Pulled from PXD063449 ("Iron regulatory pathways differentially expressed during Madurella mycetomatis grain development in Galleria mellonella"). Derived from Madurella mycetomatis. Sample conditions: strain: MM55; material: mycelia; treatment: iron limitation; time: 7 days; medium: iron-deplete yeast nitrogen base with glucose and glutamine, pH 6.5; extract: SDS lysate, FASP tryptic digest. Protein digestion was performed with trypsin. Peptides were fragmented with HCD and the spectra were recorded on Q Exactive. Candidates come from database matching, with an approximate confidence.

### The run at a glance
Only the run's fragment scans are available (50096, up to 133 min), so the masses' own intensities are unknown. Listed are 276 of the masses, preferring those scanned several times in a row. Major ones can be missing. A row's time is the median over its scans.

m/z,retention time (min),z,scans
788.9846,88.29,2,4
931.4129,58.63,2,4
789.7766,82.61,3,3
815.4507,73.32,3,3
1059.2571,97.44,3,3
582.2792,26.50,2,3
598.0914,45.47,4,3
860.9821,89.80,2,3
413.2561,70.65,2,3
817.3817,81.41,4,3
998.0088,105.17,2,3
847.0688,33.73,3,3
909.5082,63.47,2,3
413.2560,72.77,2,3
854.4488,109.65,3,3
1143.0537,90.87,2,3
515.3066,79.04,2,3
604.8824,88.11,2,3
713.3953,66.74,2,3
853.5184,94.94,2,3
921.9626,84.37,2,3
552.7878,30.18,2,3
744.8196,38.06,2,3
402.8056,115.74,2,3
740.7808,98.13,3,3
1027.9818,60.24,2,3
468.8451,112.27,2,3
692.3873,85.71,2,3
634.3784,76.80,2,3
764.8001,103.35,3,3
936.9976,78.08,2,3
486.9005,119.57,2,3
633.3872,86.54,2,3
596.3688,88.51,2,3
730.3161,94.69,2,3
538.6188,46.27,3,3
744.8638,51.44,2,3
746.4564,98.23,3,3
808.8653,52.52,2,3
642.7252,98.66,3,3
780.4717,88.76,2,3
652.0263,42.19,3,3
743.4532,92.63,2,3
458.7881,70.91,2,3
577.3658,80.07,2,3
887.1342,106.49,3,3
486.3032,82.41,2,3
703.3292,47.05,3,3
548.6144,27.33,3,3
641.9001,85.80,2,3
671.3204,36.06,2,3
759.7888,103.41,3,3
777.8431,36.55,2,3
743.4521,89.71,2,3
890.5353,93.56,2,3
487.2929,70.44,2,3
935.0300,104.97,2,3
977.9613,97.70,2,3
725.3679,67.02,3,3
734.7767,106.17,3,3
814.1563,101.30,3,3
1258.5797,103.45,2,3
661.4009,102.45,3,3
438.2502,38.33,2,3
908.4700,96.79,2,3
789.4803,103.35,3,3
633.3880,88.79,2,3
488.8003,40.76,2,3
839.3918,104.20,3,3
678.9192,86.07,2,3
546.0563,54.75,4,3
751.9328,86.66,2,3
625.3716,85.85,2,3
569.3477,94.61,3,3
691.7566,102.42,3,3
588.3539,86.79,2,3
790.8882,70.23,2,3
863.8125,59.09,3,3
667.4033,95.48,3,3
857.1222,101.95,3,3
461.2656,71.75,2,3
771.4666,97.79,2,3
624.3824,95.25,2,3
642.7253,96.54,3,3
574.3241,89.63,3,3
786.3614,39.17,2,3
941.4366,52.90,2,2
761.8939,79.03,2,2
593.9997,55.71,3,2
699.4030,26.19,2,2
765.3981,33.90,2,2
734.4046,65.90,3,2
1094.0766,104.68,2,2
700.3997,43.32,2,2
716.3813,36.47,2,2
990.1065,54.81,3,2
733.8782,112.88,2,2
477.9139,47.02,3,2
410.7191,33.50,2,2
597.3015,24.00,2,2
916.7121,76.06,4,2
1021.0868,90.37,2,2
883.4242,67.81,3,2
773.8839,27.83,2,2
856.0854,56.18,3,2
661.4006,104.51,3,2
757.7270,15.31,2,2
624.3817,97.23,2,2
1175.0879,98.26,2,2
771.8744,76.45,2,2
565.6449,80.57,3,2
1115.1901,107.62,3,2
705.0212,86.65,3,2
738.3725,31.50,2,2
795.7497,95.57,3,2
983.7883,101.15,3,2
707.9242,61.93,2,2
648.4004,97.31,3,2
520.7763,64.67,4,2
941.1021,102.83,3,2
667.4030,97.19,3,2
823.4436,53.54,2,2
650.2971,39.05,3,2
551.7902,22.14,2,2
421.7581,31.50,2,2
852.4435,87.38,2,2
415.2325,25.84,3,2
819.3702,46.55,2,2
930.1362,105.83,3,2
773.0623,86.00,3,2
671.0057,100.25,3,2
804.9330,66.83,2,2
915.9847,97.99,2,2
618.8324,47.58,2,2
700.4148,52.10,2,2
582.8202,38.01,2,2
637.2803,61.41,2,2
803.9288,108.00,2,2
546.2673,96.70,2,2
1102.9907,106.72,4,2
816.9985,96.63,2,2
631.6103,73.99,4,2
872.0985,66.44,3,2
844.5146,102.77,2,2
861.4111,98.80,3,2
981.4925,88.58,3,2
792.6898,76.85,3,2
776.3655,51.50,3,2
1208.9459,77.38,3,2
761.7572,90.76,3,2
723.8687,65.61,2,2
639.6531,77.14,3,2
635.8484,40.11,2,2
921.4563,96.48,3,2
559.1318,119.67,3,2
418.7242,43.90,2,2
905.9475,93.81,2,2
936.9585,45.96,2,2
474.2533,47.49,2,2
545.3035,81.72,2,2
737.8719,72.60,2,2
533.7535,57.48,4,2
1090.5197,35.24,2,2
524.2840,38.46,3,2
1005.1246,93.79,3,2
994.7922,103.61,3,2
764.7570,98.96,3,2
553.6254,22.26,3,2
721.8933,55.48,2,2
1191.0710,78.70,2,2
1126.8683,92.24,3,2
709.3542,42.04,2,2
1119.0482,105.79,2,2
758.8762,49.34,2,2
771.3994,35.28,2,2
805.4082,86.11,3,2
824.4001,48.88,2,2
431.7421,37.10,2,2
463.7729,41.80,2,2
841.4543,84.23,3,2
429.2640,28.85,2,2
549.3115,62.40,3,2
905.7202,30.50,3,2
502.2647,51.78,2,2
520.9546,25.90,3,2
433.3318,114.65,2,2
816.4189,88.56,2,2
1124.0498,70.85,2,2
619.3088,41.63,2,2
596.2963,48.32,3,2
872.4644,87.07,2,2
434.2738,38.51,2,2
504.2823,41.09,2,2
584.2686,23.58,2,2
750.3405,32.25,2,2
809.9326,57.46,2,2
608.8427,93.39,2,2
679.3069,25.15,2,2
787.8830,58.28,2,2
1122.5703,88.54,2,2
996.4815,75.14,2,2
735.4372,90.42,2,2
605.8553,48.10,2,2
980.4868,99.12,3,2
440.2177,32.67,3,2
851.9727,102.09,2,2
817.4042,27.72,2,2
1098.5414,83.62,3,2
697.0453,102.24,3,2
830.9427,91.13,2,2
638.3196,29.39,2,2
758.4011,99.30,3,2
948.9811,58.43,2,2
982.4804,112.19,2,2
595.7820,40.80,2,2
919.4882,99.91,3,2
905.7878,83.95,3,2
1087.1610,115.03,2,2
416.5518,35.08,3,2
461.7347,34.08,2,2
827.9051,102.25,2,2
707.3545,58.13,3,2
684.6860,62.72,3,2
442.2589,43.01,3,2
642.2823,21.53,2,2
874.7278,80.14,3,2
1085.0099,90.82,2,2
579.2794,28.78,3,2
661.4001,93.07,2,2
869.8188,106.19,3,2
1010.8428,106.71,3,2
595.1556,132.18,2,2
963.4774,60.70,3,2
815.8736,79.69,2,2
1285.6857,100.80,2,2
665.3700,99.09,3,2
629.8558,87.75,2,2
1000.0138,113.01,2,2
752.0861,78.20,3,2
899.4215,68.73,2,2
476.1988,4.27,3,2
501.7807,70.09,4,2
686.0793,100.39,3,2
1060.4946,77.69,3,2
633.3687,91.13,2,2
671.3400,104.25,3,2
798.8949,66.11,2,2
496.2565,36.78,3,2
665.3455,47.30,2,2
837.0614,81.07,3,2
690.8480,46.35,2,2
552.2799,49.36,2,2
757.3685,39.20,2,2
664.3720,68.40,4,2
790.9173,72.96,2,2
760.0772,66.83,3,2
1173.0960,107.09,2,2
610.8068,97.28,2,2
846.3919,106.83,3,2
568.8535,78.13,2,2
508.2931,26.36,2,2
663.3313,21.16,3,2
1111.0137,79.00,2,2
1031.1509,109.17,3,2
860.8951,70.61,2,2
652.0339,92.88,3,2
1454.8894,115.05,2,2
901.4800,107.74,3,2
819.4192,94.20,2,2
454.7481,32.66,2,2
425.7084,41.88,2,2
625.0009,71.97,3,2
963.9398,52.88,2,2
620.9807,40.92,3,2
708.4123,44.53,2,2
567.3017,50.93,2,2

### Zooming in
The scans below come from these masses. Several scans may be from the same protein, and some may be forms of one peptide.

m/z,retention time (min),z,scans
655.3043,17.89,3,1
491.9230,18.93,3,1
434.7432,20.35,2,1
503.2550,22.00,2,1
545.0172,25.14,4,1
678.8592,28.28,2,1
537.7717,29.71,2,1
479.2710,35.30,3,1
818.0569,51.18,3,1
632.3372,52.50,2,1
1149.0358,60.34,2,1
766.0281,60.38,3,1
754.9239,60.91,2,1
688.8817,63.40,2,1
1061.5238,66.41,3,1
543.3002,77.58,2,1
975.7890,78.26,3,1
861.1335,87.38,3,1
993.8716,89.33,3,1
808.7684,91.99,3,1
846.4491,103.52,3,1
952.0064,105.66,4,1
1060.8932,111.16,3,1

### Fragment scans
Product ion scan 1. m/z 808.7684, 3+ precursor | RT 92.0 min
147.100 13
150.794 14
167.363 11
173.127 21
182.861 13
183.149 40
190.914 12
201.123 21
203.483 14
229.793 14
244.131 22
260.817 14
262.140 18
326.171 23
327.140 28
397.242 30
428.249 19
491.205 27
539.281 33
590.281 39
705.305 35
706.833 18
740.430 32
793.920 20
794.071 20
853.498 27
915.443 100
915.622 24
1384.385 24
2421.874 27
Putative IDs:
- ALKDALQIIDDISLPIDVNDDK 0.90
Explained peaks:
173.13	internal IS-CO
201.12	internal IS
244.13	y2-H2O
262.14	y2
326.17	internal PID
428.25	b4
491.21	y4
539.28	internal PIDVN
590.28	y5
705.31	y6
740.43	b7
915.44	y8

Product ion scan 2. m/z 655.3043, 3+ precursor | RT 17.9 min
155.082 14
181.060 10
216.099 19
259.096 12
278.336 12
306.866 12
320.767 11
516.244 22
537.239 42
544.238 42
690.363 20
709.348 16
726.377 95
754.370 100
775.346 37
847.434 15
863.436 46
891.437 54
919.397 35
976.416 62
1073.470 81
Putative IDs:
- REEEPIHPGGSGGGGSGGGGGR 0.90
Explained peaks:
155.08	internal PG
516.24	a4
537.24	y15²⁺
544.24	b4
726.38	a6
754.37	b6
775.35	y11
863.44	a7
891.44	b7
919.40	y13
976.42	y14
1073.47	y15

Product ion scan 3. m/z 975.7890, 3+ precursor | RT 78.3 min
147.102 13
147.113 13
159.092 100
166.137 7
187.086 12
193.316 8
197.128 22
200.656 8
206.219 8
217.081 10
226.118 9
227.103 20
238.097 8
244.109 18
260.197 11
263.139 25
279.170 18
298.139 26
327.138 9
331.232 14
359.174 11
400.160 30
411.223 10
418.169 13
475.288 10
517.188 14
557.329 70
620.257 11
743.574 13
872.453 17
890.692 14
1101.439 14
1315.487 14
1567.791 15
Putative IDs:
- SSWGVN[Deamidated]GDTGALVDMKDYGVWEPEAIK 0.60
Explained peaks:
147.11	y1
159.09	imm. W
217.08	internal DT
227.10	internal EP
244.11	internal WG
260.20	y2
279.17	y5²⁺
298.14	internal PEA
331.23	y3
400.16	b4-H2O
411.22	internal PEAI
418.17	b4
557.33	y5
872.45	y7

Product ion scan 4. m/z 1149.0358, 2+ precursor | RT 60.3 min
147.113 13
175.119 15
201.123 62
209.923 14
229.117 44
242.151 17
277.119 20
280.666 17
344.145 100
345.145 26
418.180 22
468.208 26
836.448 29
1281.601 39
Putative IDs:
- VEDLQESDVGTQC[Carbamidomethyl]GLFEIEK selected as M+1 0.60
Explained peaks:
147.11	y1
201.12	a2
229.12	b2
242.15	internal LQ
277.12	internal FE
344.15	b3
1281.60	y11

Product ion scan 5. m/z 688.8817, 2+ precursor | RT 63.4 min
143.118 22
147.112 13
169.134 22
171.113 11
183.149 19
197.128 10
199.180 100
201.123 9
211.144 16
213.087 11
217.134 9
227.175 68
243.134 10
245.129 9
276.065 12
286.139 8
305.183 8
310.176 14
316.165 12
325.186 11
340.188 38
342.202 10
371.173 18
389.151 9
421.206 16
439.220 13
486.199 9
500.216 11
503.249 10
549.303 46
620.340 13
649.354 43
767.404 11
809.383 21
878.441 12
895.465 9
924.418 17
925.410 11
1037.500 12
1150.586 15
Putative IDs:
- IILLDC[Carbamidomethyl]PLEYK 0.90
Explained peaks:
147.11	y1
183.15	internal PL-CO
199.18	a2
211.14	internal PL
227.18	b2
243.13	internal LE
276.07	internal DC[Carbamidomethyl]
310.18	y2
325.19	y5²⁺
340.19	internal PLE
342.20	internal LLD
371.17	internal C[Carbamidomethyl]PL
389.15	internal LDC[Carbamidomethyl]
421.21	y3-H2O
439.22	y3
500.22	internal C[Carbamidomethyl]PLE
503.25	internal PLEY
649.35	y5
809.38	y6
924.42	y7
1037.50	y8
1150.59	y9

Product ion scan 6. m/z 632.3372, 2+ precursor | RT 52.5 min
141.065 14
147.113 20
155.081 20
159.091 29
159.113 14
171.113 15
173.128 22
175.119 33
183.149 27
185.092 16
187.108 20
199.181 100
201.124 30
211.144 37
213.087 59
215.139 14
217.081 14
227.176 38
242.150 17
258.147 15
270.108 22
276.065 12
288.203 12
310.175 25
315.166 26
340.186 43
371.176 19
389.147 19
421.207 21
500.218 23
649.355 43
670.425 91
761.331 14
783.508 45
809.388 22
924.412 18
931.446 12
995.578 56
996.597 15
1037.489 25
Relative to scan 5, this peptide measures about 113.09 Da lighter. The peaks in common include that scan's b2, y1, y2, y5, y6, y7 and y8.
Putative IDs:
- ILLDC[Carbamidomethyl]PLEYK 0.99
Explained peaks:
147.11	y1
199.18	a2
227.18	b2
310.18	y2
340.19	internal PLE
371.18	internal C[Carbamidomethyl]PL
389.15	internal LDC[Carbamidomethyl]
421.21	y3-H2O
500.22	internal C[Carbamidomethyl]PLE
649.36	y5
809.39	y6
924.41	y7
1037.49	y8

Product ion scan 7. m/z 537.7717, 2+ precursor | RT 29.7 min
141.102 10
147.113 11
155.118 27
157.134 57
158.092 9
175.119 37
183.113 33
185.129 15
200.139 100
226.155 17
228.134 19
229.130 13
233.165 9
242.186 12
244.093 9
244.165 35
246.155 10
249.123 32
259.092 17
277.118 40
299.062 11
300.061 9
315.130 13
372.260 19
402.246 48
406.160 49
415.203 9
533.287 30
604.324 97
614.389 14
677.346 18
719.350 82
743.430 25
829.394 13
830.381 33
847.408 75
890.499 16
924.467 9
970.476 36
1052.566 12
Putative IDs:
- NLQDAMGVAR 0.99
Explained peaks:
158.09	y1-NH3
175.12	y1
200.14	a2
228.13	b2
229.13	y2-NH3
244.09	internal QD
246.16	y2
315.13	internal QDA
402.25	y4
415.20	y8-H2O²⁺
533.29	y5
604.32	y6
719.35	y7
829.39	b8
830.38	y8-NH3
847.41	y8

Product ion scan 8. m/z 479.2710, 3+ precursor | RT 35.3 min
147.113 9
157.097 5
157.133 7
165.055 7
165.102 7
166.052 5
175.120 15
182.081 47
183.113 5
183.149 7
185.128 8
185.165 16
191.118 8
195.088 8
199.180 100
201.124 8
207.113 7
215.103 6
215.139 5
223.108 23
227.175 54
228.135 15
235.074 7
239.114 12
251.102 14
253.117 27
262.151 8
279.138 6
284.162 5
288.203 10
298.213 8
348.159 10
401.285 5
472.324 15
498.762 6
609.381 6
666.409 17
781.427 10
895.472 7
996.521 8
Putative IDs:
- GGIVLTNDGHAILR 0.99
Explained peaks:
175.12	y1
228.14	b3
288.20	y2
298.21	internal AIL
401.29	y3
472.32	y4
498.76	y9²⁺
609.38	y5
666.41	y6
781.43	y7
895.47	y8
996.52	y9

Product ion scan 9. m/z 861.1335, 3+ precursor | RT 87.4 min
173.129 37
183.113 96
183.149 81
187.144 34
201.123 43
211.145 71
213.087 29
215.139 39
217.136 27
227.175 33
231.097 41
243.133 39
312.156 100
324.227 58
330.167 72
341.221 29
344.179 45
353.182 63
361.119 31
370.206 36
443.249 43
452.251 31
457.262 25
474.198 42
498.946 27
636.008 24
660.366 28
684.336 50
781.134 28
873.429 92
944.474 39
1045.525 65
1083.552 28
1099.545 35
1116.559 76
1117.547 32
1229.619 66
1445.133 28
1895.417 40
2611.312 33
Putative IDs:
- VTELIPILMNDIIATAPEDQKEK 0.90
Explained peaks:
173.13	a2
183.11	b2-H2O
183.15	internal IP-CO
201.12	b2
211.15	internal IP
213.09	internal TE-H2O
215.14	internal EL-CO
227.18	internal LI
231.10	internal TE
243.13	internal EL
312.16	b3-H2O
324.23	internal LIP
330.17	b3
344.18	internal TEL
361.12	internal MND
443.25	b4
684.34	internal PILMND
873.43	y7
944.47	y8
1045.53	y9
1099.55	y10-NH3
1116.56	y10
1229.62	y11

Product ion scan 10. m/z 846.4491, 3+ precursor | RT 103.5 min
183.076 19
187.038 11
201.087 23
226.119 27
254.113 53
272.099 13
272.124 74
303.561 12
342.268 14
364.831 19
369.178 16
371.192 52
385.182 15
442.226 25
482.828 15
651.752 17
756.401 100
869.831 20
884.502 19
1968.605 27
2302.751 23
Putative IDs:
- [Acetyl]-ASAVAELDAGLQGMLALKPPGVSGSR 0.60
Explained peaks:
183.08	b2-H2O
201.09	b2
254.11	b3-H2O
272.12	b3
371.19	b4
442.23	b5
756.40	y8
884.50	y9

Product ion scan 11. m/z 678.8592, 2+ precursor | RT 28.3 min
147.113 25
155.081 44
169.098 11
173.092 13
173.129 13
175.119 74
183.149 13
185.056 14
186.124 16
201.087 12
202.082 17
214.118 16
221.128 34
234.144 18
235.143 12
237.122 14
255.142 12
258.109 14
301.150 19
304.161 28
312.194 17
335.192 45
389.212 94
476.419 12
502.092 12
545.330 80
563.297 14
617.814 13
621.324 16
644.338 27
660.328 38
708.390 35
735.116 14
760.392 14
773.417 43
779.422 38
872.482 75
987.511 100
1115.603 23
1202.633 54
Putative IDs:
- GPSKDVLNEIER 0.99
Explained peaks:
155.08	b2
175.12	y1
214.12	a3
304.16	y2
660.33	y5
773.42	y6
872.48	y7
987.51	y8
1115.60	y9
1202.63	y10

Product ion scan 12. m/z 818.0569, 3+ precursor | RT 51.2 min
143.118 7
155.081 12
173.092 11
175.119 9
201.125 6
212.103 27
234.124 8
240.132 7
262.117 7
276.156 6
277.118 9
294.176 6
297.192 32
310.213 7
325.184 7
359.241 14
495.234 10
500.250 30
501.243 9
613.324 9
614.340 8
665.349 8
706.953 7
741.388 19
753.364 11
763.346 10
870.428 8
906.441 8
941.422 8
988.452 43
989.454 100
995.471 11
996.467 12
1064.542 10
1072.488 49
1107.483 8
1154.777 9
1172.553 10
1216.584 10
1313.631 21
Putative IDs:
- RVEDLQESDVGTQC[Carbamidomethyl]GLFEIEK 0.90
Explained peaks:
276.16	y2
500.25	b4
613.32	b5
665.35	y5
741.39	b6
870.43	b7
995.47	y8
996.47	y8 isotope
1072.49	b9

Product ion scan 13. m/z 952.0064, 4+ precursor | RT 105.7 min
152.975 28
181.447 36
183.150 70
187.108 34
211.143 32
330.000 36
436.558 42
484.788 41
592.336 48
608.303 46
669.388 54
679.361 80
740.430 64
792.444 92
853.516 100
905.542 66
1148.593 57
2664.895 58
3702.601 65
Putative IDs:
- ALKDALQIIDDISLPIDVNDDKAMYQLISSSIGTK selected as M+1 0.55
Explained peaks:
183.15	internal LP-CO
211.14	internal LP
592.34	y6
679.36	y7
740.43	b7
792.44	y8
853.52	b8
905.54	y9

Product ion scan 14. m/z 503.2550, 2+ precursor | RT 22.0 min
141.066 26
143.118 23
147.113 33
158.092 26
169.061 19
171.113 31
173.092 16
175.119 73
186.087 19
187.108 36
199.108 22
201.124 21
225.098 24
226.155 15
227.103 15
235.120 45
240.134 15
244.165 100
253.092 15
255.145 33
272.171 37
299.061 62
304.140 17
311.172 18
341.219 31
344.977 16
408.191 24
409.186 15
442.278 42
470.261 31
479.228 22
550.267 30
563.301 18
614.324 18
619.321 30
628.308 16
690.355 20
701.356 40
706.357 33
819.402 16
Putative IDs:
- ADLGVAAC[Carbamidomethyl]TK 0.90
Explained peaks:
147.11	y1
169.06	b2-H2O
408.19	y3
479.23	y4
550.27	y5
706.36	y7

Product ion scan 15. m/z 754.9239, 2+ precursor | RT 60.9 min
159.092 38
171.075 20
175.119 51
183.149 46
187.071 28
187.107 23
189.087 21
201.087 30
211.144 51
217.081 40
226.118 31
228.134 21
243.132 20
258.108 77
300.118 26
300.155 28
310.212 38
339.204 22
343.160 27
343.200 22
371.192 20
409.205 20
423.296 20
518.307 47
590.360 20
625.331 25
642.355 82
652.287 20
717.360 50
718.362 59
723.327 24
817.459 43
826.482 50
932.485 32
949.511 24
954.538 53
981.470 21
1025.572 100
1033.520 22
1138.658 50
Putative IDs:
- AGEILAQALPQLER 0.99
Explained peaks:
175.12	y1
258.11	b3
300.16	internal GEI
339.20	internal LPQ
343.20	a4
371.19	b4
625.33	y5-NH3
642.36	y5
826.48	y7
954.54	y8
1025.57	y9
1138.66	y10

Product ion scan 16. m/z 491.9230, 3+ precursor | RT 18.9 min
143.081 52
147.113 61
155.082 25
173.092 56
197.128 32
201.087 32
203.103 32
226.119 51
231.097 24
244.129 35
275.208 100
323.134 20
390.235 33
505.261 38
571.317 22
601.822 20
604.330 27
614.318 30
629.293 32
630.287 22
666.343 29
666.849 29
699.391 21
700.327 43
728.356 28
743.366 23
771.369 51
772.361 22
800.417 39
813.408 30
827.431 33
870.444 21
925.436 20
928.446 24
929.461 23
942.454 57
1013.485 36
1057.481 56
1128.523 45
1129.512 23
Putative IDs:
- AAEDRVEVVDDKK 0.99
Explained peaks:
143.08	b2
147.11	y1
244.13	a3
275.21	y2
390.24	y3
505.26	y4
601.82	y10²⁺
604.33	y5
666.34	y11²⁺
666.85	y11²⁺ isotope
743.37	a7
771.37	b7

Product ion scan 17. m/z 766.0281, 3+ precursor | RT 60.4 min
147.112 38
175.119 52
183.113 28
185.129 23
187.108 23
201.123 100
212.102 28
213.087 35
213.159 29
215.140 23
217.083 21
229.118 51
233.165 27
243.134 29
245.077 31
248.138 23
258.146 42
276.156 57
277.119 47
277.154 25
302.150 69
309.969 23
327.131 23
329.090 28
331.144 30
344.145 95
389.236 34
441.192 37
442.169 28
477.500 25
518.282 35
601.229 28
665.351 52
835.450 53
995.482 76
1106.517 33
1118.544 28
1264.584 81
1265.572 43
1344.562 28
Against scan 12, the neutral mass is about 156.09 Da lighter. Shared peaks include scan 12's y2, y5 and y8.
Putative IDs:
- VEDLQESDVGTQC[Carbamidomethyl]GLFEIEK 0.90
Explained peaks:
147.11	y1
201.12	a2
215.14	internal EI-CO
217.08	internal ES
229.12	b2
243.13	internal EI
245.08	internal ED
258.15	y2-H2O
276.16	y2
277.12	internal FE
331.14	internal C[Carbamidomethyl]GL
344.15	b3
389.24	y3
518.28	y4
665.35	y5
835.45	y7
995.48	y8
1106.52	y9-NH3
1264.58	y11-NH3

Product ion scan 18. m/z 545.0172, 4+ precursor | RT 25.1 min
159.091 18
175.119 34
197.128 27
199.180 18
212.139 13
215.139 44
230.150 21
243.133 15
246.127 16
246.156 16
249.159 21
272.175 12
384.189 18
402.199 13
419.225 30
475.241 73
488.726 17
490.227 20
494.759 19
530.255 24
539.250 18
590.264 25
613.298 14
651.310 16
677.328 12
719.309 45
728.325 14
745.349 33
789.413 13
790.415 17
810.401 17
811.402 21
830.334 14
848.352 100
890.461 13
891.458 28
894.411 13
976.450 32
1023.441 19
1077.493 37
Putative IDs:
- KGESQTNIEITKEEDWNR 0.99
Explained peaks:
159.09	imm. W
175.12	y1
197.13	internal IT-H2O
212.14	internal TK-H2O
215.14	internal IT
230.15	internal TK
243.13	internal IE
384.19	b4-H2O
402.20	b4
475.24	y3
488.73	y7²⁺
530.26	b5
539.25	y8²⁺
590.26	y4
613.30	b6-H2O
651.31	y10-H2O²⁺
719.31	y5
728.33	b7-NH3
745.35	b7
830.33	y6-H2O
848.35	y6
976.45	y7
1077.49	y8

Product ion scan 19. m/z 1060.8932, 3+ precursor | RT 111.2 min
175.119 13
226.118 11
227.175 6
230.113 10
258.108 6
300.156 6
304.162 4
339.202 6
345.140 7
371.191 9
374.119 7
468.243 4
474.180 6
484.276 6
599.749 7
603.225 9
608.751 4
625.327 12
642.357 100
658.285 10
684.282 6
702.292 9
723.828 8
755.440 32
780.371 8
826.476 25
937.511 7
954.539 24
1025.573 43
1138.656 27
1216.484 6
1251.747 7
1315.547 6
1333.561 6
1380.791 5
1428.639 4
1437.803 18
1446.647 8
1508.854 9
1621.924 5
Compared with scan 15, this peptide measures about 1671.82 Da heavier. Recurring here: scan 15's y1, y5, y7, y8, y9 and y10.
Putative IDs:
- TQDEEVGDGTTTVIILAGEILAQALPQLER 0.99
Explained peaks:
175.12	y1
226.12	internal PQ
227.18	internal II
230.11	b2
258.11	internal AGE
300.16	internal GEI
304.16	y2
339.20	internal LPQ
345.14	b3
371.19	internal QLE
374.12	internal DEE
468.24	internal PQLE
474.18	b4
603.23	b5
625.33	y5-NH3
642.36	y5
684.28	b6-H2O
702.29	b6
755.44	y6
826.48	y7
937.51	y8-NH3
954.54	y8
1025.57	y9
1138.66	y10
1216.48	b12-H2O
1251.75	y11
1380.79	y12
1428.64	b14-H2O
1437.80	y13
1446.65	b14
1508.85	y14
1621.92	y15

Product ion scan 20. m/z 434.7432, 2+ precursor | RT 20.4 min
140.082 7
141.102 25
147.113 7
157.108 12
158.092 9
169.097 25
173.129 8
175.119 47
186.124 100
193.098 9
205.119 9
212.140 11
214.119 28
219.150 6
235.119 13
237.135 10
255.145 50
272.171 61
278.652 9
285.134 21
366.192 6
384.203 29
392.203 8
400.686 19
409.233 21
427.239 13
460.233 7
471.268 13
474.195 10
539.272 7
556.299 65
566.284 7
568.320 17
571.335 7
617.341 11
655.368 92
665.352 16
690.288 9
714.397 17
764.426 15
Putative IDs:
- NVVFHPR 0.99
Explained peaks:
157.11	y1-H2O
158.09	y1-NH3
175.12	y1
186.12	a2
214.12	b2
235.12	internal HP
255.15	y2-NH3
272.17	y2
278.65	y4²⁺
285.13	internal FH
384.20	internal VFH
392.20	y3-NH3
409.23	y3
539.27	y4-NH3
556.30	y4
655.37	y5

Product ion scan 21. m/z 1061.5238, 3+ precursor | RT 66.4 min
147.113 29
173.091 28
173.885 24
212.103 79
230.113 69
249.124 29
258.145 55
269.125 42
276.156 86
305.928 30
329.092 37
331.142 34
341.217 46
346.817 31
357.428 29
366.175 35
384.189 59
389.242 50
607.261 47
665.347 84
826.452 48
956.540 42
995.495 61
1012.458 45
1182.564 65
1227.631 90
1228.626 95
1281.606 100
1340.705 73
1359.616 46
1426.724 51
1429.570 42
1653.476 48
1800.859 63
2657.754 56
Putative IDs:
- ATGATIVNRVEDLQESDVGTQC[Carbamidomethyl]GLFEIEK selected as M+3 0.80
- ATGATIVNRVEDLQ[Deamidated]ESDVGTQC[Carbamidomethyl]GLFEIEK selected as M+2 0.10
Explained peaks under the best match:
147.11	y1
173.09	b2
212.10	b3-H2O
230.11	b3
258.15	y2-H2O
276.16	y2
331.14	internal C[Carbamidomethyl]GL
384.19	b5-H2O
389.24	y3
665.35	y5
995.50	y8
1227.63	b12
1228.63	b12 isotope
1281.61	y11
1340.71	b13

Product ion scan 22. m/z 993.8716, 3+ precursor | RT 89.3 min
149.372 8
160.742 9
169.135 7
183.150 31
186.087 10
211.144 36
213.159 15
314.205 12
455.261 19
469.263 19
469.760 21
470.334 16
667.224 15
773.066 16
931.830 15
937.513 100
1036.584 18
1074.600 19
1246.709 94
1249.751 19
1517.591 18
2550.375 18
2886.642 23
Putative IDs: no reliable match

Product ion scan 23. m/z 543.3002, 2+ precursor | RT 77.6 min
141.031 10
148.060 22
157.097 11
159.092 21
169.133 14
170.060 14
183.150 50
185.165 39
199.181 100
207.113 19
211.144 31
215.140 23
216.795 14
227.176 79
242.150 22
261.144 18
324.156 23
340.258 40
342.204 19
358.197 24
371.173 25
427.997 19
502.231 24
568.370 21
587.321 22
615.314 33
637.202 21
Relative to scan 5, this peptide measures about 291.16 Da lighter. Shared peaks include that scan's b2. Moved by the same mass: scan 5's y3 to 148.06 (y1 here), y5 to 358.20 (y3 here).
Putative IDs:
- IILLDC[Carbamidomethyl]PLE 0.99
Explained peaks:
148.06	y1
183.15	internal PL-CO
199.18	a2
211.14	internal PL
227.18	b2
261.14	y2
340.26	b3
342.20	internal LLD
358.20	y3
371.17	internal C[Carbamidomethyl]PL
502.23	internal LLDC[Carbamidomethyl]
568.37	b5

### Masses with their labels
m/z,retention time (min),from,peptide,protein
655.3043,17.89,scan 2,REEEPIHPGGSGGGGSGGGGGR,Rpb7-binding protein seb1 (A0A175VWT8)
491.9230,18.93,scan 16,AAEDRVEVVDDKK,H/ACA ribonucleoprotein complex subunit 2 (A0A175WE15)
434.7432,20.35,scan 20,NVVFHPR,T-complex protein 1 subunit gamma (A0A175VQT4)
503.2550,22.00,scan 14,ADLGVAAC[Carbamidomethyl]TK,H/ACA ribonucleoprotein complex subunit 2 (A0A175WE15)
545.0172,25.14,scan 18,KGESQTNIEITKEEDWNR,T-complex protein 1 subunit gamma (A0A175VQT4)
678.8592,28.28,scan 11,GPSKDVLNEIER,T-complex protein 1 subunit gamma (A0A175VQT4)
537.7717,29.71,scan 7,NLQDAMGVAR,T-complex protein 1 subunit gamma (A0A175VQT4)
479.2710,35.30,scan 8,GGIVLTNDGHAILR,T-complex protein 1 subunit gamma (A0A175VQT4)
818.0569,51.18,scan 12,RVEDLQESDVGTQC[Carbamidomethyl]GLFEIEK,T-complex protein 1 subunit gamma (A0A175VQT4)
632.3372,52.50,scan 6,ILLDC[Carbamidomethyl]PLEYK,T-complex protein 1 subunit gamma (A0A175VQT4)
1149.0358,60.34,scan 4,VEDLQESDVGTQC[Carbamidomethyl]GLFEIEK selected as M+1 (uncertain),"T-complex protein 1 subunit gamma (A0A175VQT4), if the peptide is right"
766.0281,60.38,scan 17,VEDLQESDVGTQC[Carbamidomethyl]GLFEIEK,T-complex protein 1 subunit gamma (A0A175VQT4)
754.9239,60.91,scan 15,AGEILAQALPQLER,T-complex protein 1 subunit gamma (A0A175VQT4)
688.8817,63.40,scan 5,IILLDC[Carbamidomethyl]PLEYK,T-complex protein 1 subunit gamma (A0A175VQT4)
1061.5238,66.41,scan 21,ATGATIVNRVEDLQESDVGTQC[Carbamidomethyl]GLFEIEK selected as M+3 (uncertain),T-complex protein 1 subunit gamma (A0A175VQT4)
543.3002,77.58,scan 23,IILLDC[Carbamidomethyl]PLE,T-complex protein 1 subunit gamma (A0A175VQT4)
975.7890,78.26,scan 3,SSWGVN[Deamidated]GDTGALVDMKDYGVWEPEAIK (uncertain),"T-complex protein 1 subunit gamma (A0A175VQT4), if the peptide is right"
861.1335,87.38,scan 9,VTELIPILMNDIIATAPEDQKEK,Rpb7-binding protein seb1 (A0A175VWT8)
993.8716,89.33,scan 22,no label,-
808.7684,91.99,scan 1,ALKDALQIIDDISLPIDVNDDK,T-complex protein 1 subunit gamma (A0A175VQT4)
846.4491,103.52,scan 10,[Acetyl]-ASAVAELDAGLQGMLALKPPGVSGSR (uncertain),"Rpb7-binding protein seb1 (A0A175VWT8), if the peptide is right"
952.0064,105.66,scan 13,ALKDALQIIDDISLPIDVNDDKAMYQLISSSIGTK selected as M+1 (uncertain),"T-complex protein 1 subunit gamma (A0A175VQT4), if the peptide is right"
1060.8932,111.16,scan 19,TQDEEVGDGTTTVIILAGEILAQALPQLER,T-complex protein 1 subunit gamma (A0A175VQT4)

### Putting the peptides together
- Scans 1, 5, 6, 7, 8, 11, 12, 15, 17, 18, 19, 20, 21 and 23: 14 peptides of T-complex protein 1 subunit gamma (MMYC01_209665, A0A175VQT4). These scans cover residues 54-67, 85-114, 128-149, 238-266, 326-354 and 378-406 of its 539 residues. Scans 3, 4 and 13 may belong here too.
- Scans 2 and 9: 2 peptides of Rpb7-binding protein seb1 (MMYC01_206912, A0A175VWT8). These scans cover residues 102-124 and 675-696 of its 754 residues. Scan 10 may belong here too.
- Scans 14 and 16: 2 peptides of H/ACA ribonucleoprotein complex subunit 2 (MMYC01_201131, A0A175WE15). These scans cover residues 2-14 and 186-195 of its 284 residues.